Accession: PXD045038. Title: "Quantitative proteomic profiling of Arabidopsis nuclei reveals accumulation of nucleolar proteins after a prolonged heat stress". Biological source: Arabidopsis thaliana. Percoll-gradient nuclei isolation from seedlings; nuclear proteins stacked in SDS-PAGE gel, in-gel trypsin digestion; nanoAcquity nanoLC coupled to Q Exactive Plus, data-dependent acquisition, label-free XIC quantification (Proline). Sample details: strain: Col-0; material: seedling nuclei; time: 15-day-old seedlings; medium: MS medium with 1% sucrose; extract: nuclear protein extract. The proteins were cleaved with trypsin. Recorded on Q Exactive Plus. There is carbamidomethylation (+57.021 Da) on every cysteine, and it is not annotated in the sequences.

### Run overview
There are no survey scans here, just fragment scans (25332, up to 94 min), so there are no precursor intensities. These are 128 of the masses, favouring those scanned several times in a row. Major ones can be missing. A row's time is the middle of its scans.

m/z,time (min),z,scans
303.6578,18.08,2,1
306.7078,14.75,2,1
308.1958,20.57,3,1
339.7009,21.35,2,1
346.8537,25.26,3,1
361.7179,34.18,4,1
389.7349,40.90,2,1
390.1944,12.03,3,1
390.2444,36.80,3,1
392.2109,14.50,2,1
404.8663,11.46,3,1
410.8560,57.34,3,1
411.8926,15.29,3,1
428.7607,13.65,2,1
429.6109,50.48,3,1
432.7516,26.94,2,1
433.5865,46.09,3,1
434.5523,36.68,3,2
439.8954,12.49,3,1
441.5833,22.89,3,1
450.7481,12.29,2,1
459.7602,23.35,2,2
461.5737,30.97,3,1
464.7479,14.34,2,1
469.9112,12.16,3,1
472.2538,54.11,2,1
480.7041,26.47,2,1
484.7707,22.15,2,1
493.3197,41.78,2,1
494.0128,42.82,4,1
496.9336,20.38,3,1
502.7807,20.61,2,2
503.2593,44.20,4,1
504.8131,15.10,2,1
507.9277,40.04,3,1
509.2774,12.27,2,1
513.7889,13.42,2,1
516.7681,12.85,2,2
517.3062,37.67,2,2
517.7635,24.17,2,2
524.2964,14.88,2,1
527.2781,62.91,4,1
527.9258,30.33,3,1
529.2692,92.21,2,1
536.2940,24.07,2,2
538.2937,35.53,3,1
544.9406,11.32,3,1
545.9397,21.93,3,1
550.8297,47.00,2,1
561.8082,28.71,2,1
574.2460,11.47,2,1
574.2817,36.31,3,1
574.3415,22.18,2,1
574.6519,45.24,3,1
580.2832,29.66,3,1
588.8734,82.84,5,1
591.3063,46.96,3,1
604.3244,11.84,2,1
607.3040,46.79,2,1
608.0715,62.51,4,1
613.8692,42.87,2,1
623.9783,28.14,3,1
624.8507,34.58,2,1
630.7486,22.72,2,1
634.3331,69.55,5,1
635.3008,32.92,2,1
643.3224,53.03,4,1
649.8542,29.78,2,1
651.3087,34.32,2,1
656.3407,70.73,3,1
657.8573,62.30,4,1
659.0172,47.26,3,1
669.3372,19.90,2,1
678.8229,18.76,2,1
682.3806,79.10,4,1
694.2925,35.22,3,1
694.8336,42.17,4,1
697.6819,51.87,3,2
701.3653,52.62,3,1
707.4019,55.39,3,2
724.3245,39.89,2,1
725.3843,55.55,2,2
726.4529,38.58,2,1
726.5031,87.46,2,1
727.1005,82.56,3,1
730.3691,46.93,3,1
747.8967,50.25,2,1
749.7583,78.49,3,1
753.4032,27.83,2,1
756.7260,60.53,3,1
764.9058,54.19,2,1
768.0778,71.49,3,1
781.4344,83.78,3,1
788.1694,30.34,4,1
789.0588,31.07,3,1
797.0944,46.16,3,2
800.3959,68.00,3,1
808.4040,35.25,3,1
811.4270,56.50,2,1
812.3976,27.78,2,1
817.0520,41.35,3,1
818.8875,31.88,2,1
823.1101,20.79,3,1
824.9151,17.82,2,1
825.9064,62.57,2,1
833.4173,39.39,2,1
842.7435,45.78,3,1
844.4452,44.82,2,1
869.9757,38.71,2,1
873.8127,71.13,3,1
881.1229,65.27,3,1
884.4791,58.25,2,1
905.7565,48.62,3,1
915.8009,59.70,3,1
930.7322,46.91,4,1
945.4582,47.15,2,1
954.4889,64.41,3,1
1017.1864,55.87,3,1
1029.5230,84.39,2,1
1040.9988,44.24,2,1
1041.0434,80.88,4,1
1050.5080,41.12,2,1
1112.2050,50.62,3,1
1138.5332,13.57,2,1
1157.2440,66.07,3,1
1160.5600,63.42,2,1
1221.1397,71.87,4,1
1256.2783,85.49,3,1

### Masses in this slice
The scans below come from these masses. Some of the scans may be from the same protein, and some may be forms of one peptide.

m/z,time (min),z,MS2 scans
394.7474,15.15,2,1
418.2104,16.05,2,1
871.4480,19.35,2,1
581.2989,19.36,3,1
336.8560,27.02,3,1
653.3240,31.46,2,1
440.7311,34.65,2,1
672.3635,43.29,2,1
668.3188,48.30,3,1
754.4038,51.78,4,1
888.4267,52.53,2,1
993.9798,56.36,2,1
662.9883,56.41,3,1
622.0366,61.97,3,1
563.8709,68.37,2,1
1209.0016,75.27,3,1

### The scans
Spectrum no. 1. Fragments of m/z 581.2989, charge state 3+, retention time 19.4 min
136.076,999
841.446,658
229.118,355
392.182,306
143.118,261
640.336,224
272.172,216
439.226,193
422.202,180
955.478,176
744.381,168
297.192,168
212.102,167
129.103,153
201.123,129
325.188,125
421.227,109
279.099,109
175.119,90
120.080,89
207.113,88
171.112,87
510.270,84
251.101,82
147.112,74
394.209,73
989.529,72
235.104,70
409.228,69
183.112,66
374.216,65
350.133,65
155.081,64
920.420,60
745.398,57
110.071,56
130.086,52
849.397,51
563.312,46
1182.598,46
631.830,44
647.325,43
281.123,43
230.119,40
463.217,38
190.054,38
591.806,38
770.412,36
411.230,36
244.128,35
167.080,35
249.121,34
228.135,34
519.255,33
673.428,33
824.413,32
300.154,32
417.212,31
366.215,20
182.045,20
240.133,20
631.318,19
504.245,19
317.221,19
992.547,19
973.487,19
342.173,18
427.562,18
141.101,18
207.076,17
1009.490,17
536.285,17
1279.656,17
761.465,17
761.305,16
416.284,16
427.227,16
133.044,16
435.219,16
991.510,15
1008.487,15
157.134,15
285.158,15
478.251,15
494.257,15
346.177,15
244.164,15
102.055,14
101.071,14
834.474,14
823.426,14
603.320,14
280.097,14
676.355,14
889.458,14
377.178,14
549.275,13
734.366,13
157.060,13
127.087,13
Candidate: IDYAPGGLNPPHTHPR - confident
From: Germin-like protein subfamily 2 member 1 (GLP4, P94014) (or a close relative)
Peak identities: {"H immonium": 110.071, "internal-PG-CO": 127.087, "Y immonium": 136.076, "internal-GL-CO": 143.118, "internal-PG": 155.081, "internal-GL": 171.112, "y1": 175.119, "a2": 201.123, "internal-NP": 212.102, "internal-LN": 228.135, "b2": 229.118, "internal-DY-CO": 251.101, "y2": 272.172, "internal-DY": 279.099, "internal-LNP": 325.188, "internal-GGLN": 342.173, "internal-DYA": 350.133, "b3": 392.182, "y3": 409.228, "y7(2+)": 421.227, "a4": 435.219, "internal-PGGLN": 439.226, "b4": 463.217, "y8(2+)": 478.251, "y4": 510.270, "internal-PGGLNP": 536.285, "y11(2+)": 591.806, "y12-NH3(2+)": 631.830, "y12(2+)": 640.336, "y5": 647.325, "y6": 744.381, "y7-H2O": 823.426, "y7-NH3": 824.413, "y7": 841.446, "y8": 955.478, "y11": 1182.598, "y12": 1279.656}

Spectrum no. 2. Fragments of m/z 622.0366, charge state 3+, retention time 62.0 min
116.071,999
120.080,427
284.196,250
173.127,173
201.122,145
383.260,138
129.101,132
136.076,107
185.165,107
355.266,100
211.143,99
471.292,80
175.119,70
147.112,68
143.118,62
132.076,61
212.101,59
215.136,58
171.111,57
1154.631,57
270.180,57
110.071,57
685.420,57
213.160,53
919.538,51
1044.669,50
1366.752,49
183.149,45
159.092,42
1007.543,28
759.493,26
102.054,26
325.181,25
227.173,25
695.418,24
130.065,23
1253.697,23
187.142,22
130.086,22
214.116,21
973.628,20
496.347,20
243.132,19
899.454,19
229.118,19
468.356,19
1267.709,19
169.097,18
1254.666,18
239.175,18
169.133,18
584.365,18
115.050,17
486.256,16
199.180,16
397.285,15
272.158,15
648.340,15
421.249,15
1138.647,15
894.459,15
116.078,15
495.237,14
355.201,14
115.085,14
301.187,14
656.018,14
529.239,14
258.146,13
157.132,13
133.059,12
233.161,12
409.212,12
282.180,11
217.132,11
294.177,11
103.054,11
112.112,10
Candidate: LGIVIDTIKEHGIIFVP - fairly confident
From: Ribosomal L18p/L5e family protein (C24_LOCUS13284, A0A5S9XEB4)
Peak identities: {"E immonium": 102.054, "H immonium": 110.071, "y1": 116.071, "F immonium": 120.080, "a2": 143.118, "b2": 171.111, "internal-IV-CO": 185.165, "internal-II-CO": 199.180, "internal-ID-CO": 201.122, "internal-IV": 213.160, "y2": 215.136, "internal-II": 227.173, "internal-ID": 229.118, "internal-KE": 258.146, "internal-GIV": 270.180, "b3": 284.196, "a4": 355.266, "b4": 383.260, "a5": 468.356, "b5": 496.347, "b13(2+)": 695.418}

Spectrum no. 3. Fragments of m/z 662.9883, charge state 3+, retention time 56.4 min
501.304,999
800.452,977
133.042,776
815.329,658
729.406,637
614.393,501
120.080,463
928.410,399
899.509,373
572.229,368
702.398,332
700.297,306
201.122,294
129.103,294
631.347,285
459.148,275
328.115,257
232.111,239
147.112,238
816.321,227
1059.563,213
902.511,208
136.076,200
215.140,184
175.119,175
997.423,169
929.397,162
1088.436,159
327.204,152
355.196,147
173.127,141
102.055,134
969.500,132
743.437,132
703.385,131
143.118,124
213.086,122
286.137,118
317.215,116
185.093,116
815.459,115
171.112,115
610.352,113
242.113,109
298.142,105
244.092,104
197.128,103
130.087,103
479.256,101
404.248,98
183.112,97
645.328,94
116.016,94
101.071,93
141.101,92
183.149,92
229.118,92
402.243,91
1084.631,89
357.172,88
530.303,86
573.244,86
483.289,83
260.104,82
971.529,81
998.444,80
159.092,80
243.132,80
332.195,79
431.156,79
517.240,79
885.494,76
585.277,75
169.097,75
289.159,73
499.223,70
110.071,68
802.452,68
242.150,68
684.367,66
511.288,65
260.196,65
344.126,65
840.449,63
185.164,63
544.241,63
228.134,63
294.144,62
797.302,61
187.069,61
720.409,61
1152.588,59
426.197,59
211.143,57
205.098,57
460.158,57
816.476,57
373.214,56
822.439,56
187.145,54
Candidate: DPDMLQDLCVADLPSGIK - confident
From: Germin-like protein subfamily 2 member 1 (GLP4, P94014)
Peak identities: {"Q immonium": 101.071, "y1-H2O": 129.103, "y1-NH3": 130.087, "C(cam) immonium": 133.042, "internal-VA-CO": 143.118, "y1": 147.112, "internal-VA": 171.112, "internal-LP-CO": 183.149, "a2": 185.093, "internal-AD": 187.069, "internal-DL-CO": 201.122, "internal-LP": 211.143, "b2": 213.086, "internal-DL": 229.118, "internal-CV-CO": 232.111, "internal-PSG": 242.113, "y5-H2O(2+)": 242.150, "internal-QD": 244.092, "internal-CV": 260.104, "y2": 260.196, "internal-VAD": 286.137, "y3": 317.215, "b3": 328.115, "internal-PDM": 344.126, "internal-LPSG": 355.196, "y4": 404.248, "a4": 431.156, "b4": 459.148, "y5-H2O": 483.289, "y5": 501.304, "a5": 544.241, "b5": 572.229, "y6": 614.393, "b6": 700.297, "y7": 729.406, "b7-H2O": 797.302, "y8": 800.452, "b7": 815.329, "y9": 899.509, "b8": 928.410, "y10": 1059.563, "b9": 1088.436}

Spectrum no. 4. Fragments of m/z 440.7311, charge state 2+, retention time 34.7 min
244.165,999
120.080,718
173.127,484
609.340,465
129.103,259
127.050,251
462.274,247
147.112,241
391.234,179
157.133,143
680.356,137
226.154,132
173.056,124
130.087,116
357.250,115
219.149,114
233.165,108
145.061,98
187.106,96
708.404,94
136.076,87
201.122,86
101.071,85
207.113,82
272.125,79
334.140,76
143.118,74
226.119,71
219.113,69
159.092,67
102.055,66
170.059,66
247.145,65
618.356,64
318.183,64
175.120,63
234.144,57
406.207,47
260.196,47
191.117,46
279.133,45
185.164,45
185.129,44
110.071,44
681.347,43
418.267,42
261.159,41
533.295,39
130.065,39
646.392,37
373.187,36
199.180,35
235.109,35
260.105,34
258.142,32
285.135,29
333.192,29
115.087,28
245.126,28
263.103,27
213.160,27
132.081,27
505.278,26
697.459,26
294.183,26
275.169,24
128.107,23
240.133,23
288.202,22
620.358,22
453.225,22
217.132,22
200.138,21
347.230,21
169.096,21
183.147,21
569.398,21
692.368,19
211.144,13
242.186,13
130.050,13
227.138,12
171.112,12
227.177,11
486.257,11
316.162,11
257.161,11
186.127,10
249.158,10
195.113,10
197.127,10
Candidate: GDVFAFPK - confident
From: Germin-like protein subfamily 2 member 1 (GLP4, P94014)
Peak identities: {"F immonium": 120.080, "y1-H2O": 129.103, "y1-NH3": 130.087, "a2": 145.061, "y1": 147.112, "b2": 173.056, "internal-FA-CO": 191.117, "internal-FP-CO": 217.132, "internal-FA": 219.113, "internal-VF-CO": 219.149, "y2-H2O": 226.154, "y2-NH3": 227.138, "y2": 244.165, "internal-FP": 245.126, "internal-VF": 247.145, "b3": 272.125, "internal-VFA": 318.183, "y3": 391.234, "y4": 462.274, "y5": 609.340, "y6": 708.404}

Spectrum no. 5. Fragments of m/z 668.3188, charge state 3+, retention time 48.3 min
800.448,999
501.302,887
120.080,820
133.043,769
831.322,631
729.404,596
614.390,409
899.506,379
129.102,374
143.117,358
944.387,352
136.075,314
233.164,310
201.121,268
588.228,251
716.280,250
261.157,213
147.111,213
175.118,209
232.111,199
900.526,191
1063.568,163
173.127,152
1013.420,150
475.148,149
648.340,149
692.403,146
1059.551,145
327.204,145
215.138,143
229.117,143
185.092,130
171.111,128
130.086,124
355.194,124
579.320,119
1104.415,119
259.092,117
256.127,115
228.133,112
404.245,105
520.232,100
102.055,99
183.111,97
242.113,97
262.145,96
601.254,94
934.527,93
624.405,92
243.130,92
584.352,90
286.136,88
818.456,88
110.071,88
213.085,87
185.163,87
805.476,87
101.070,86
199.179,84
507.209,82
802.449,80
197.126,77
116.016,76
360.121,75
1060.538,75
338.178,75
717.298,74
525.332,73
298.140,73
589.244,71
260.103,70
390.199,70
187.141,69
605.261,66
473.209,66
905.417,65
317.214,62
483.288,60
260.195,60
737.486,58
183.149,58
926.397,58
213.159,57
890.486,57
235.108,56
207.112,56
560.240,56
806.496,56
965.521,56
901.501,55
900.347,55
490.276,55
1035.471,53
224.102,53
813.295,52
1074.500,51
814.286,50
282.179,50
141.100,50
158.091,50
Against scan 3, this peptide measures about 15.99 Da heavier. The peaks in common include that scan's y3, y4, y5, y6, y7, y8, y9 and y10. Shifted by that mass: that scan's b4 to 475.148, b5 to 588.228, b6 to 716.280, b7 to 831.322, b8 to 944.387.
Candidate: DPDM[+15.9949]LQDLCVADLPSGIK - confident
From: Germin-like protein subfamily 2 member 1 (GLP4, P94014)
Peak identities: {"Q immonium": 101.070, "y1-H2O": 129.102, "y1-NH3": 130.086, "C(cam) immonium": 133.043, "y1": 147.111, "a2": 185.092, "b2": 213.085, "internal-PSG-H2O": 224.102, "internal-PSG": 242.113, "y2": 260.195, "internal-VAD": 286.136, "y3": 317.214, "internal-LPSG": 355.194, "internal-PDM[+15.9949]": 360.121, "y4": 404.245, "b4": 475.148, "y5-H2O": 483.288, "y5": 501.302, "b5": 588.228, "y6": 614.390, "b6": 716.280, "y7": 729.404, "y8": 800.448, "b7-H2O": 813.295, "b7-NH3": 814.286, "b7": 831.322, "y9": 899.506, "b8-H2O": 926.397, "b8": 944.387, "y10": 1059.551, "b9": 1104.415}

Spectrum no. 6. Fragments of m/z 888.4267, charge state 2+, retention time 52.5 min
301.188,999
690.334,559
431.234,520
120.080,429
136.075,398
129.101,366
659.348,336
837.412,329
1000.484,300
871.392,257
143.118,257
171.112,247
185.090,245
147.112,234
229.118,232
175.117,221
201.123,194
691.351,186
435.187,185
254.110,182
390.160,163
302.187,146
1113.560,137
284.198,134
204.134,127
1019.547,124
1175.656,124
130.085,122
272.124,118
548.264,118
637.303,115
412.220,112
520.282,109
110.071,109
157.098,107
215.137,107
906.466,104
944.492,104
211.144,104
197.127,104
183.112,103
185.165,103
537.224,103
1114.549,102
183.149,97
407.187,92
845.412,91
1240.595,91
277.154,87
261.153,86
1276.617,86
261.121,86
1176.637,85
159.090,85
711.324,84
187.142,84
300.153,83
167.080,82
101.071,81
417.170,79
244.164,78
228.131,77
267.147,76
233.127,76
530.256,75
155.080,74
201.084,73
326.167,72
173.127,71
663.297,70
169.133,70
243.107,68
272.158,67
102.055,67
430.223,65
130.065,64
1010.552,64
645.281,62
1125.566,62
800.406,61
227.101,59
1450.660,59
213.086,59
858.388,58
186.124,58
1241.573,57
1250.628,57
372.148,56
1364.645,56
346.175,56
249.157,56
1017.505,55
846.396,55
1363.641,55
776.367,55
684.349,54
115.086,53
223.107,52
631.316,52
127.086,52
Candidate: LDPSSYLYFPYEPGK - confident
From: Vesicle-associated protein 4-1 (PVA41, Q1ECE0)
Peak identities: {"E immonium": 102.055, "F immonium": 120.080, "y1-H2O": 129.101, "y1-NH3": 130.085, "Y immonium": 136.075, "y1": 147.112, "y2-H2O": 186.124, "a2": 201.123, "y2": 204.134, "b2": 229.118, "internal-PSS": 272.124, "y3": 301.188, "b3": 326.167, "y4-H2O": 412.220, "y4": 430.223, "internal-PSSY": 435.187, "b6-H2O": 645.281, "b6": 663.297, "y6": 690.334, "y7": 837.412, "y8": 1000.484, "y9": 1113.560, "y10": 1276.617, "y11": 1363.641, "y11 iso1": 1364.645}

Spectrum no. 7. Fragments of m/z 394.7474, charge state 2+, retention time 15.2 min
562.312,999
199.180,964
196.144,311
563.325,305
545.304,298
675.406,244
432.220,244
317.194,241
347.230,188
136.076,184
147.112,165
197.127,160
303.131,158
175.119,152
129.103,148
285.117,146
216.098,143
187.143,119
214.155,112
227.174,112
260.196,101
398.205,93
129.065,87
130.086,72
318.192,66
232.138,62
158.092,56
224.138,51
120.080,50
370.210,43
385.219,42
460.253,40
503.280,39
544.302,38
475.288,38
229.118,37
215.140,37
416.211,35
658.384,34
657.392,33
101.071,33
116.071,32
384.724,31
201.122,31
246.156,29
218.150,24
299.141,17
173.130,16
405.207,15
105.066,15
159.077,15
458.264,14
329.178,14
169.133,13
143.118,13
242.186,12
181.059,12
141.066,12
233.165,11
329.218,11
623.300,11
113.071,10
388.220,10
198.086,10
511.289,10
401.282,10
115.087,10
Candidate: LLSQSLK - leaning or LISQSLK - doubtful
The sequence fits with Ile and with Leu.
From: Germin-like protein subfamily 2 member 1 (GLP4, P94014) (or a close relative)
Peak identities under the best match: {"Q immonium": 101.071, "y1-H2O": 129.103, "y1-NH3": 130.086, "y1": 147.112, "internal-LS-CO": 173.130, "internal-SQ-H2O": 198.086, "a2": 199.180, "internal-LS": 201.122, "internal-SQ": 216.098, "b2": 227.174, "y2-H2O": 242.186, "y2": 260.196, "internal-SQS-H2O": 285.117, "internal-SQS": 303.131, "internal-LSQ": 329.178, "y3-H2O": 329.218, "y3": 347.230, "internal-LSQS": 416.211, "y4-NH3": 458.264, "y4": 475.288, "b5-H2O": 511.289, "y5-H2O": 544.302, "y5": 562.312, "y6-H2O": 657.392, "y6-NH3": 658.384, "y6": 675.406}

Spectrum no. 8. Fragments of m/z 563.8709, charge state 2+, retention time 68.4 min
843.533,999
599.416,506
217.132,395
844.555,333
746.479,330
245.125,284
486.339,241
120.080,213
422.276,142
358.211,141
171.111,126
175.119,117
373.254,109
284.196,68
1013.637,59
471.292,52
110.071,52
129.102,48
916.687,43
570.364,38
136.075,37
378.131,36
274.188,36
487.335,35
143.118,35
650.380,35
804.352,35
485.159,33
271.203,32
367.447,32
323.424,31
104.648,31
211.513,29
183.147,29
Candidate: LGLPFLLVVR - confident
From: Ascorbate transporter, chloroplastic (PHT4;4, Q8GX78)
Peak identities: {"F immonium": 120.080, "a2": 143.118, "b2": 171.111, "y1": 175.119, "internal-PF-CO": 217.132, "internal-PF": 245.125, "y2": 274.188, "b3": 284.196, "internal-LPF": 358.211, "y3": 373.254, "y7(2+)": 422.276, "internal-LPFL": 471.292, "y4": 486.339, "internal-PFLLV": 570.364, "y5": 599.416, "y6": 746.479, "y7": 843.533, "y9": 1013.637}

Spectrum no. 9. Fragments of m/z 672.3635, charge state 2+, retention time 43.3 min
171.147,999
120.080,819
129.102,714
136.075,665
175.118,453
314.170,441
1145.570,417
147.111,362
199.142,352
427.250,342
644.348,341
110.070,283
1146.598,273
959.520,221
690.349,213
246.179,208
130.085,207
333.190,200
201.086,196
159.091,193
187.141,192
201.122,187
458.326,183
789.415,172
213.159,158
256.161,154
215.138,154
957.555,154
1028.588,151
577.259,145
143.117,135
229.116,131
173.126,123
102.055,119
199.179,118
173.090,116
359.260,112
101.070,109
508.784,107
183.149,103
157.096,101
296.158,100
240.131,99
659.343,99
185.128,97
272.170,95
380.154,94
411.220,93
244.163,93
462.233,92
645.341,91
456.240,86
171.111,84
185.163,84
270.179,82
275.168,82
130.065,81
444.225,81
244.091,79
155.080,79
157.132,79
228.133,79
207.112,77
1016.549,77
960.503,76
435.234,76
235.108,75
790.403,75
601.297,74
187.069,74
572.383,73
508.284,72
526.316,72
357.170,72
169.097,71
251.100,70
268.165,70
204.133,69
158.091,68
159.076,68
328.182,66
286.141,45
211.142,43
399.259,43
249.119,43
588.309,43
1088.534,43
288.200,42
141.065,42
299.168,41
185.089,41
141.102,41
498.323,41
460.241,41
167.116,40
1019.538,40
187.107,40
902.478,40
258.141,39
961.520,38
Candidate: VVGEGLVIDEWK - confident
From: Vesicle-associated protein 4-1 (PVA41, Q1ECE0)
Peak identities: {"E immonium": 102.055, "y1-H2O": 129.102, "y1-NH3": 130.085, "y1": 147.111, "W immonium": 159.091, "a2": 171.147, "b2": 199.142, "internal-GEG": 244.091, "b3": 256.161, "internal-GLV": 270.179, "y2": 333.190, "y3-H2O": 444.225, "y3": 462.233, "y4": 577.259, "y5": 690.349, "y6": 789.415, "y7": 902.478, "y8": 959.520, "y10": 1145.570}

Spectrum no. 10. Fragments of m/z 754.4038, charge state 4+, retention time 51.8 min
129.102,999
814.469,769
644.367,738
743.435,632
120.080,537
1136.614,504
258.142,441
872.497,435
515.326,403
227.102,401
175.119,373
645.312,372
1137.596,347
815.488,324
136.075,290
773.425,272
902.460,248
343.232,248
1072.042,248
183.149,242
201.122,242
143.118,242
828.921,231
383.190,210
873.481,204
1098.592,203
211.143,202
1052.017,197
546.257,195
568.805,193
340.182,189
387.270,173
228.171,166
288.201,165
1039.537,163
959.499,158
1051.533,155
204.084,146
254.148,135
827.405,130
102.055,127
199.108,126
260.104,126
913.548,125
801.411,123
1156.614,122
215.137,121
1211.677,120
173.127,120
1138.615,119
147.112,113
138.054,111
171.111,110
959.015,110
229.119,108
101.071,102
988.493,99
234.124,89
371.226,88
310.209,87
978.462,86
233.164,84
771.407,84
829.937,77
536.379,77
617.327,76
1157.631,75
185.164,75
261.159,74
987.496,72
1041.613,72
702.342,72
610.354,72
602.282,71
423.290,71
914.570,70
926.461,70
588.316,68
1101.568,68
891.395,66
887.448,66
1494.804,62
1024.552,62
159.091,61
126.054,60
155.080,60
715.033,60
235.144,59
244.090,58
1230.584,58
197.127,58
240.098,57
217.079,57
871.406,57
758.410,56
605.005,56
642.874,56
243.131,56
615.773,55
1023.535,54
Candidate: VKPGVEYVPELFDEQKDQVAVEQVLR - confident
From: Vesicle-associated protein 4-1 (PVA41, Q1ECE0)
Peak identities: {"Q immonium": 101.071, "E immonium": 102.055, "F immonium": 120.080, "Y immonium": 136.075, "internal-VA-CO": 143.118, "internal-PG": 155.080, "internal-VA": 171.111, "y1": 175.119, "internal-VP": 197.127, "internal-PE-CO": 199.108, "internal-VE-CO": 201.122, "b2-NH3": 211.143, "internal-EL-CO": 215.137, "internal-PE": 227.102, "b2": 228.171, "internal-VE": 229.119, "internal-LF-CO": 233.164, "internal-EL": 243.131, "internal-DQ": 244.090, "internal-PGV": 254.148, "internal-LF": 261.159, "y2": 288.201, "internal-PGVE": 383.190, "y3": 387.270, "y4": 515.326, "internal-PGVEY": 546.257, "internal-PELFD": 602.282, "b6": 610.354, "y11(2+)": 642.874, "y5": 644.367, "y18(3+)": 715.033, "y6": 743.435, "y13(2+)": 771.407, "b7": 773.425, "y7": 814.469, "y14(2+)": 828.921, "b8": 872.497, "y15(2+)": 902.460, "y8": 913.548, "y16(2+)": 959.015, "b17(2+)": 987.496, "y17(2+)": 1023.535, "y9": 1041.613, "b18(2+)": 1051.533, "y18(2+)": 1072.042, "b10": 1098.592, "y10-H2O": 1138.615, "y10": 1156.614, "b11": 1211.677}

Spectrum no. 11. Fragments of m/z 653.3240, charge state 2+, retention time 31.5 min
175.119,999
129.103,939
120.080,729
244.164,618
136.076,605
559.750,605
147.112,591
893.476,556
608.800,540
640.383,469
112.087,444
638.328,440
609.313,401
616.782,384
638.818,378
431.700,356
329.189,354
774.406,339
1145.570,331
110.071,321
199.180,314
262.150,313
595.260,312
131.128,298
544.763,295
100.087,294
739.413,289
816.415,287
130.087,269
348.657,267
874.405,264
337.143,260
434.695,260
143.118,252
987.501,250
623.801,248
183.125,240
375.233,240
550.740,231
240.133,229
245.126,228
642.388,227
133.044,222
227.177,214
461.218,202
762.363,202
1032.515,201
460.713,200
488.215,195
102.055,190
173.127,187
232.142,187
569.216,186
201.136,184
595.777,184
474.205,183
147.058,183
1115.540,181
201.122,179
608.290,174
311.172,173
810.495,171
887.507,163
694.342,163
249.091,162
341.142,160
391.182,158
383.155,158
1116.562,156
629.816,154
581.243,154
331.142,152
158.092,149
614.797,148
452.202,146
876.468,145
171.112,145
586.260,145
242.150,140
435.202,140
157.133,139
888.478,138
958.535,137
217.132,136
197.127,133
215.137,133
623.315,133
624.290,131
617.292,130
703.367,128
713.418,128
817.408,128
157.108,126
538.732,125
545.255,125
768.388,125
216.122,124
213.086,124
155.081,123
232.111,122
Candidate: no confident match

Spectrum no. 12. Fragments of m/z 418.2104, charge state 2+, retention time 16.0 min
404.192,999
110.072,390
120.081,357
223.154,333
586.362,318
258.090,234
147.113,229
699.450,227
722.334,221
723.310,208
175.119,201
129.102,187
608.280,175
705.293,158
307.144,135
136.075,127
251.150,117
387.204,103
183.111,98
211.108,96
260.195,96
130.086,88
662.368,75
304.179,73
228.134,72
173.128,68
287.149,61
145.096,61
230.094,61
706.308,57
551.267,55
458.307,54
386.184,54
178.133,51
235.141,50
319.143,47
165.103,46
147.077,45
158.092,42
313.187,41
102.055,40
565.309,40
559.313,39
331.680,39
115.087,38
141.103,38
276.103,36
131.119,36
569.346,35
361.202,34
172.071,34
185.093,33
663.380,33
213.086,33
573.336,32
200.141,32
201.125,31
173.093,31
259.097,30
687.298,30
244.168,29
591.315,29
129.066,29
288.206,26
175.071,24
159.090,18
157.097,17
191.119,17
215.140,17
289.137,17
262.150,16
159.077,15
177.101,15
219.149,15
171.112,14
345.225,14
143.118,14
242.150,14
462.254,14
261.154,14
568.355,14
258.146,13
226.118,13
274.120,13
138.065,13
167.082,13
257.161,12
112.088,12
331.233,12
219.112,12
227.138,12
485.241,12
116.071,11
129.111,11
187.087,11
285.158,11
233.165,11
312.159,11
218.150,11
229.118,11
Candidate: INGFPCK - leaning or LNGFPCK - doubtful
The sequence fits with Ile and with Leu.
From: Germin-like protein subfamily 2 member 1 (GLP4, P94014) (or a close relative)
Peak identities under the best match: {"F immonium": 120.081, "y1-H2O": 129.102, "y1-NH3": 130.086, "y1": 147.113, "a2": 200.141, "b2-NH3": 211.108, "b2": 228.134, "a3": 257.161, "b3": 285.158, "y2": 307.144, "internal-NGF": 319.143, "y3-H2O": 386.184, "y3": 404.192, "y4": 551.267, "y5": 608.280, "y6-NH3": 705.293, "y6": 722.334}

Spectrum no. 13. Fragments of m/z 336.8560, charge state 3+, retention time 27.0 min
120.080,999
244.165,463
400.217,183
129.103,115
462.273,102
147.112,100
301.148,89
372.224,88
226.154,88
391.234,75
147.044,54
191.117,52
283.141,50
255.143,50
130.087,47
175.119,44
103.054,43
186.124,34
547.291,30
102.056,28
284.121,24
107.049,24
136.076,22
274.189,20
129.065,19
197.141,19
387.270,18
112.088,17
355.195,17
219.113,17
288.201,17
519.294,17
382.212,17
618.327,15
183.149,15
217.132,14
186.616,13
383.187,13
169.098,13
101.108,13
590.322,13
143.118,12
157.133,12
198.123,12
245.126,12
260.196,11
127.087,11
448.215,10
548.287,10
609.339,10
Against scan 4, the neutral mass is about 128.10 Da heavier. The peaks in common include that scan's y1, y2, y3, y4 and y5. Shifted by that mass: that scan's b2 to 301.148 (b3 here), b3 to 400.217 (b4 here).
Candidate: KGDVFAFPK - confident
From: Germin-like protein subfamily 2 member 1 (GLP4, P94014)
Peak identities: {"a1": 101.108, "F immonium": 120.080, "y1-H2O": 129.103, "y1-NH3": 130.087, "y1": 147.112, "b2-NH3": 169.098, "b2": 186.124, "internal-FA-CO": 191.117, "internal-FP-CO": 217.132, "internal-FA": 219.113, "y2-H2O": 226.154, "y2": 244.165, "internal-FP": 245.126, "b3-H2O": 283.141, "b3-NH3": 284.121, "b3": 301.148, "a4": 372.224, "b4-H2O": 382.212, "b4-NH3": 383.187, "y3": 391.234, "b4": 400.217, "y4": 462.273, "a5": 519.294, "b5": 547.291, "y5": 609.339, "b6": 618.327}

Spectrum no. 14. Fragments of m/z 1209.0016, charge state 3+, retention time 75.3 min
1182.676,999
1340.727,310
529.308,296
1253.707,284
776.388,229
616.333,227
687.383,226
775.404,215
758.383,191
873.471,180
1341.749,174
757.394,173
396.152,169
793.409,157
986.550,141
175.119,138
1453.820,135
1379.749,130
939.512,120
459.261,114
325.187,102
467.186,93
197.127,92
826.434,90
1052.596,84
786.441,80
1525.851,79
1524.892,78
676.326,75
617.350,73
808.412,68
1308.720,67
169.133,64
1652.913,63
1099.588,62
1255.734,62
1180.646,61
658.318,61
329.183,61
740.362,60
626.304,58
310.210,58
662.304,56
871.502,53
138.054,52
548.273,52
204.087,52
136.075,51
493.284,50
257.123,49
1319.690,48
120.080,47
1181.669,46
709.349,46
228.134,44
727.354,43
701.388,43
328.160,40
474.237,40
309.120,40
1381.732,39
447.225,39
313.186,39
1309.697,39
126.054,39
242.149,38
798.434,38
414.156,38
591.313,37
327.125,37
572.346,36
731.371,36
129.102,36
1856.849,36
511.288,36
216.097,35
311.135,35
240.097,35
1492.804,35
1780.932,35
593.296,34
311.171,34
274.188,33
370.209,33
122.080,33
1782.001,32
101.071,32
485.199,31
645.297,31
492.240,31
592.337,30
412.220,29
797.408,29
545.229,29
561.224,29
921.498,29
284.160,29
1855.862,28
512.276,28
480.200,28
Candidate: LNTYTTVPVQSVDTVLLQQALSAPVLSVASPSAVR - confident
From: Uroporphyrinogen-III synthase, chloroplastic (UROS, O48721)
Peak identities: {"Q immonium": 101.071, "Y immonium": 136.075, "internal-VP-CO": 169.133, "y1": 175.119, "internal-VP": 197.127, "internal-NT": 216.097, "b2": 228.134, "internal-LQ": 242.149, "internal-QQ": 257.123, "y2": 274.188, "internal-PVL": 310.210, "b3-H2O": 311.171, "internal-QAL": 313.186, "internal-PVQ": 325.187, "internal-QQA": 328.160, "b3": 329.183, "internal-LQQ": 370.209, "b4-H2O": 474.237, "b4": 492.240, "y5-H2O": 511.288, "y5-NH3": 512.276, "y5": 529.308, "b5": 593.296, "y6": 616.333, "b6-H2O": 676.326, "y7": 687.383, "b7-H2O": 775.404, "b7-NH3": 776.388, "y8": 786.441, "b7": 793.409, "y9": 873.471, "y10": 986.550, "b10-H2O": 1099.588, "y12": 1182.676, "y13": 1253.707, "y26-H2O(2+)": 1309.697, "y14": 1340.727, "y15": 1453.820, "y16": 1524.892, "y17": 1652.913}

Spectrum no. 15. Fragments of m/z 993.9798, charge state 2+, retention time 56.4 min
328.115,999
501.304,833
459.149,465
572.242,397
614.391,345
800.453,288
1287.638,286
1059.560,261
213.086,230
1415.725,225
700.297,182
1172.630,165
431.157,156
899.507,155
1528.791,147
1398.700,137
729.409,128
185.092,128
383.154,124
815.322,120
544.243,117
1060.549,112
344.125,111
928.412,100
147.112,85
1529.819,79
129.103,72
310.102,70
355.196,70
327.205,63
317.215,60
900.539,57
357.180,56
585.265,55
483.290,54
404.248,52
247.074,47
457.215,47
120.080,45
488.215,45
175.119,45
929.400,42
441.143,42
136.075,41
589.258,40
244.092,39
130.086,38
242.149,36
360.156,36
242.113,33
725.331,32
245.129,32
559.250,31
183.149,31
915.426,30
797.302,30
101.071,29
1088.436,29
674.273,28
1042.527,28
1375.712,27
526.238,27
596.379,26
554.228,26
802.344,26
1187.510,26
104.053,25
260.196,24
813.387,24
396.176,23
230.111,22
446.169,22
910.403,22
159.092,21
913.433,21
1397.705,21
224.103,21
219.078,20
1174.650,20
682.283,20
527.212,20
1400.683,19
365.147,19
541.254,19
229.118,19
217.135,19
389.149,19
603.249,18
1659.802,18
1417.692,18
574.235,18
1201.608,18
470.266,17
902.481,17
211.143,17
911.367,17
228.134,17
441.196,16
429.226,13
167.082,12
Same neutral mass as scan 3, at another charge and at about the same time. Shared peaks include that scan's y3, y4, y5, y6, y7, y8, y9 and y10.
Candidate: DPDMLQDLCVADLPSGIK - confident
From: Germin-like protein subfamily 2 member 1 (GLP4, P94014)
Peak identities: {"Q immonium": 101.071, "M immonium": 104.053, "y1-H2O": 129.103, "y1-NH3": 130.086, "y1": 147.112, "internal-LP-CO": 183.149, "a2": 185.092, "internal-LP": 211.143, "b2": 213.086, "internal-ML-CO": 217.135, "internal-DM-CO": 219.078, "internal-PSG-H2O": 224.103, "internal-DL": 229.118, "internal-PSG": 242.113, "internal-LQ": 242.149, "internal-QD": 244.092, "internal-ML": 245.129, "internal-DM": 247.074, "y2": 260.196, "b3-H2O": 310.102, "y3": 317.215, "b3": 328.115, "internal-PDM": 344.125, "internal-LPSG": 355.196, "internal-DML": 360.156, "internal-DLC": 389.149, "y4": 404.248, "a4": 431.157, "b4-H2O": 441.143, "internal-CVAD": 446.169, "b4": 459.149, "y5-H2O": 483.290, "internal-DMLQ": 488.215, "y5": 501.304, "a5": 544.243, "b5-H2O": 554.228, "b5": 572.242, "internal-PDMLQ": 585.265, "y6-H2O": 596.379, "y6": 614.391, "b6-H2O": 682.283, "b6": 700.297, "y7": 729.409, "b7-H2O": 797.302, "y8": 800.453, "b7": 815.322, "y9": 899.507, "b8-H2O": 910.403, "b8-NH3": 911.367, "b8": 928.412, "y10-NH3": 1042.527, "y10": 1059.560, "b9": 1088.436, "y11": 1172.630, "b10": 1187.510, "y12": 1287.638, "y13-H2O": 1397.705, "y13-NH3": 1398.700, "y13": 1415.725, "y14": 1528.791}

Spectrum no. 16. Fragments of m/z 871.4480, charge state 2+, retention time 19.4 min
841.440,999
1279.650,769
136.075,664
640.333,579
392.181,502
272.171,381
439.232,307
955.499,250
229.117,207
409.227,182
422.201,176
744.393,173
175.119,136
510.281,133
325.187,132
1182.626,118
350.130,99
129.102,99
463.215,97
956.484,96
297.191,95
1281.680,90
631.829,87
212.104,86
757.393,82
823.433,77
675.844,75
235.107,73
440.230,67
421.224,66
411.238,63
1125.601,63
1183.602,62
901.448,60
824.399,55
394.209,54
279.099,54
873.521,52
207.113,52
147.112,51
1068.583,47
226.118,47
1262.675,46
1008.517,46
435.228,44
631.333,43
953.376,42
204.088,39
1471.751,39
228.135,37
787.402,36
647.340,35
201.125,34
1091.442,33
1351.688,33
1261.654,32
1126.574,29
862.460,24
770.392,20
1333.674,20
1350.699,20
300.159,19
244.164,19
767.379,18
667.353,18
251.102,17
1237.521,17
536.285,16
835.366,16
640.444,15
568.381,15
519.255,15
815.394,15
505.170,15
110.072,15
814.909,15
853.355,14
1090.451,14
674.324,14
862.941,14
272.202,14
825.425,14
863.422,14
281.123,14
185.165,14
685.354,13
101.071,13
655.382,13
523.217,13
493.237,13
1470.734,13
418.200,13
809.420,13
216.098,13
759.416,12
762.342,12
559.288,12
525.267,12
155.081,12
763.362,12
The same neutral mass as scan 1, at another charge and at about the same time. Recurring here: that scan's y3, y4, y5, y6, y7, y8, y12 and y12(2+).
Candidate: IDYAPGGLNPPHTHPR - confident
From: Germin-like protein subfamily 2 member 1 (GLP4, P94014) (or a close relative)
Peak identities: {"H immonium": 110.072, "Y immonium": 136.075, "internal-PG": 155.081, "y1": 175.119, "a2": 201.125, "internal-YA-CO": 207.113, "internal-NP": 212.104, "internal-APG": 226.118, "internal-LN": 228.135, "b2": 229.117, "internal-YA": 235.107, "internal-DY-CO": 251.102, "y2": 272.171, "internal-DY": 279.099, "internal-LNP": 325.187, "b3": 392.181, "y3": 409.227, "a4": 435.228, "internal-PGGLN": 439.232, "b4": 463.215, "y4": 510.281, "internal-PGGLNP": 536.285, "y12-H2O(2+)": 631.333, "y12-NH3(2+)": 631.829, "y12(2+)": 640.333, "y5": 647.340, "y13-NH3(2+)": 667.353, "b7": 674.324, "y13(2+)": 675.844, "y6": 744.393, "y14(2+)": 757.393, "b8": 787.402, "y15(2+)": 814.909, "y7-H2O": 823.433, "y7": 841.440, "precursor-NH3(2+)": 862.941, "b9": 901.448, "y8": 955.499, "y9": 1068.583, "y10": 1125.601, "y11": 1182.626, "y12-H2O": 1261.654, "y12": 1279.650, "b13": 1333.674, "y13": 1350.699, "b14": 1470.734}

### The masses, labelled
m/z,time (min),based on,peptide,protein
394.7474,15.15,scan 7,LLSQSLK (I or L uncertain),GLP4 (or a close relative)
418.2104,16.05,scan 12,INGFPCK (I or L uncertain),GLP4 (or a close relative)
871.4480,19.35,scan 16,IDYAPGGLNPPHTHPR,GLP4 (or a close relative)
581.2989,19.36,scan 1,IDYAPGGLNPPHTHPR,GLP4 (or a close relative)
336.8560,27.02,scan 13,KGDVFAFPK,GLP4
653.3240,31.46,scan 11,unknown,-
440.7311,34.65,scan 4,GDVFAFPK,GLP4
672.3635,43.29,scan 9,VVGEGLVIDEWK,PVA41
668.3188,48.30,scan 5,DPDM[+15.9949]LQDLCVADLPSGIK,GLP4
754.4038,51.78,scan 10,VKPGVEYVPELFDEQKDQVAVEQVLR,PVA41
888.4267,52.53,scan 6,LDPSSYLYFPYEPGK,PVA41
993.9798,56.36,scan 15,DPDMLQDLCVADLPSGIK,GLP4
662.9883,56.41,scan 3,DPDMLQDLCVADLPSGIK,GLP4
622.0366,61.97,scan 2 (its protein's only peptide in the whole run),LGIVIDTIKEHGIIFVP,Ribosomal L18p/L5e family protein (A0A5S9XEB4) (rests on one peptide)
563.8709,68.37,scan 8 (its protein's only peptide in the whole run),LGLPFLLVVR,PHT4;4 (rests on one peptide)
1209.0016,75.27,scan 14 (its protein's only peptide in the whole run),LNTYTTVPVQSVDTVLLQQALSAPVLSVASPSAVR,UROS (rests on one peptide)

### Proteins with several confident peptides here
- Scans 1, 3, 4, 5, 7, 12, 13, 15 and 16: 6 peptides of Germin-like protein subfamily 2 member 1 (GLP4, P94014). These scans cover residues 24-48, 98-113 and 136-151 of its 219 residues. 3 of the peptides could also come from a close relative.
- Scans 6, 9 and 10: 3 peptides of Vesicle-associated protein 4-1 (PVA41, Q1ECE0). These scans cover residues 79-93, 170-195 and 236-247 of its 266 residues.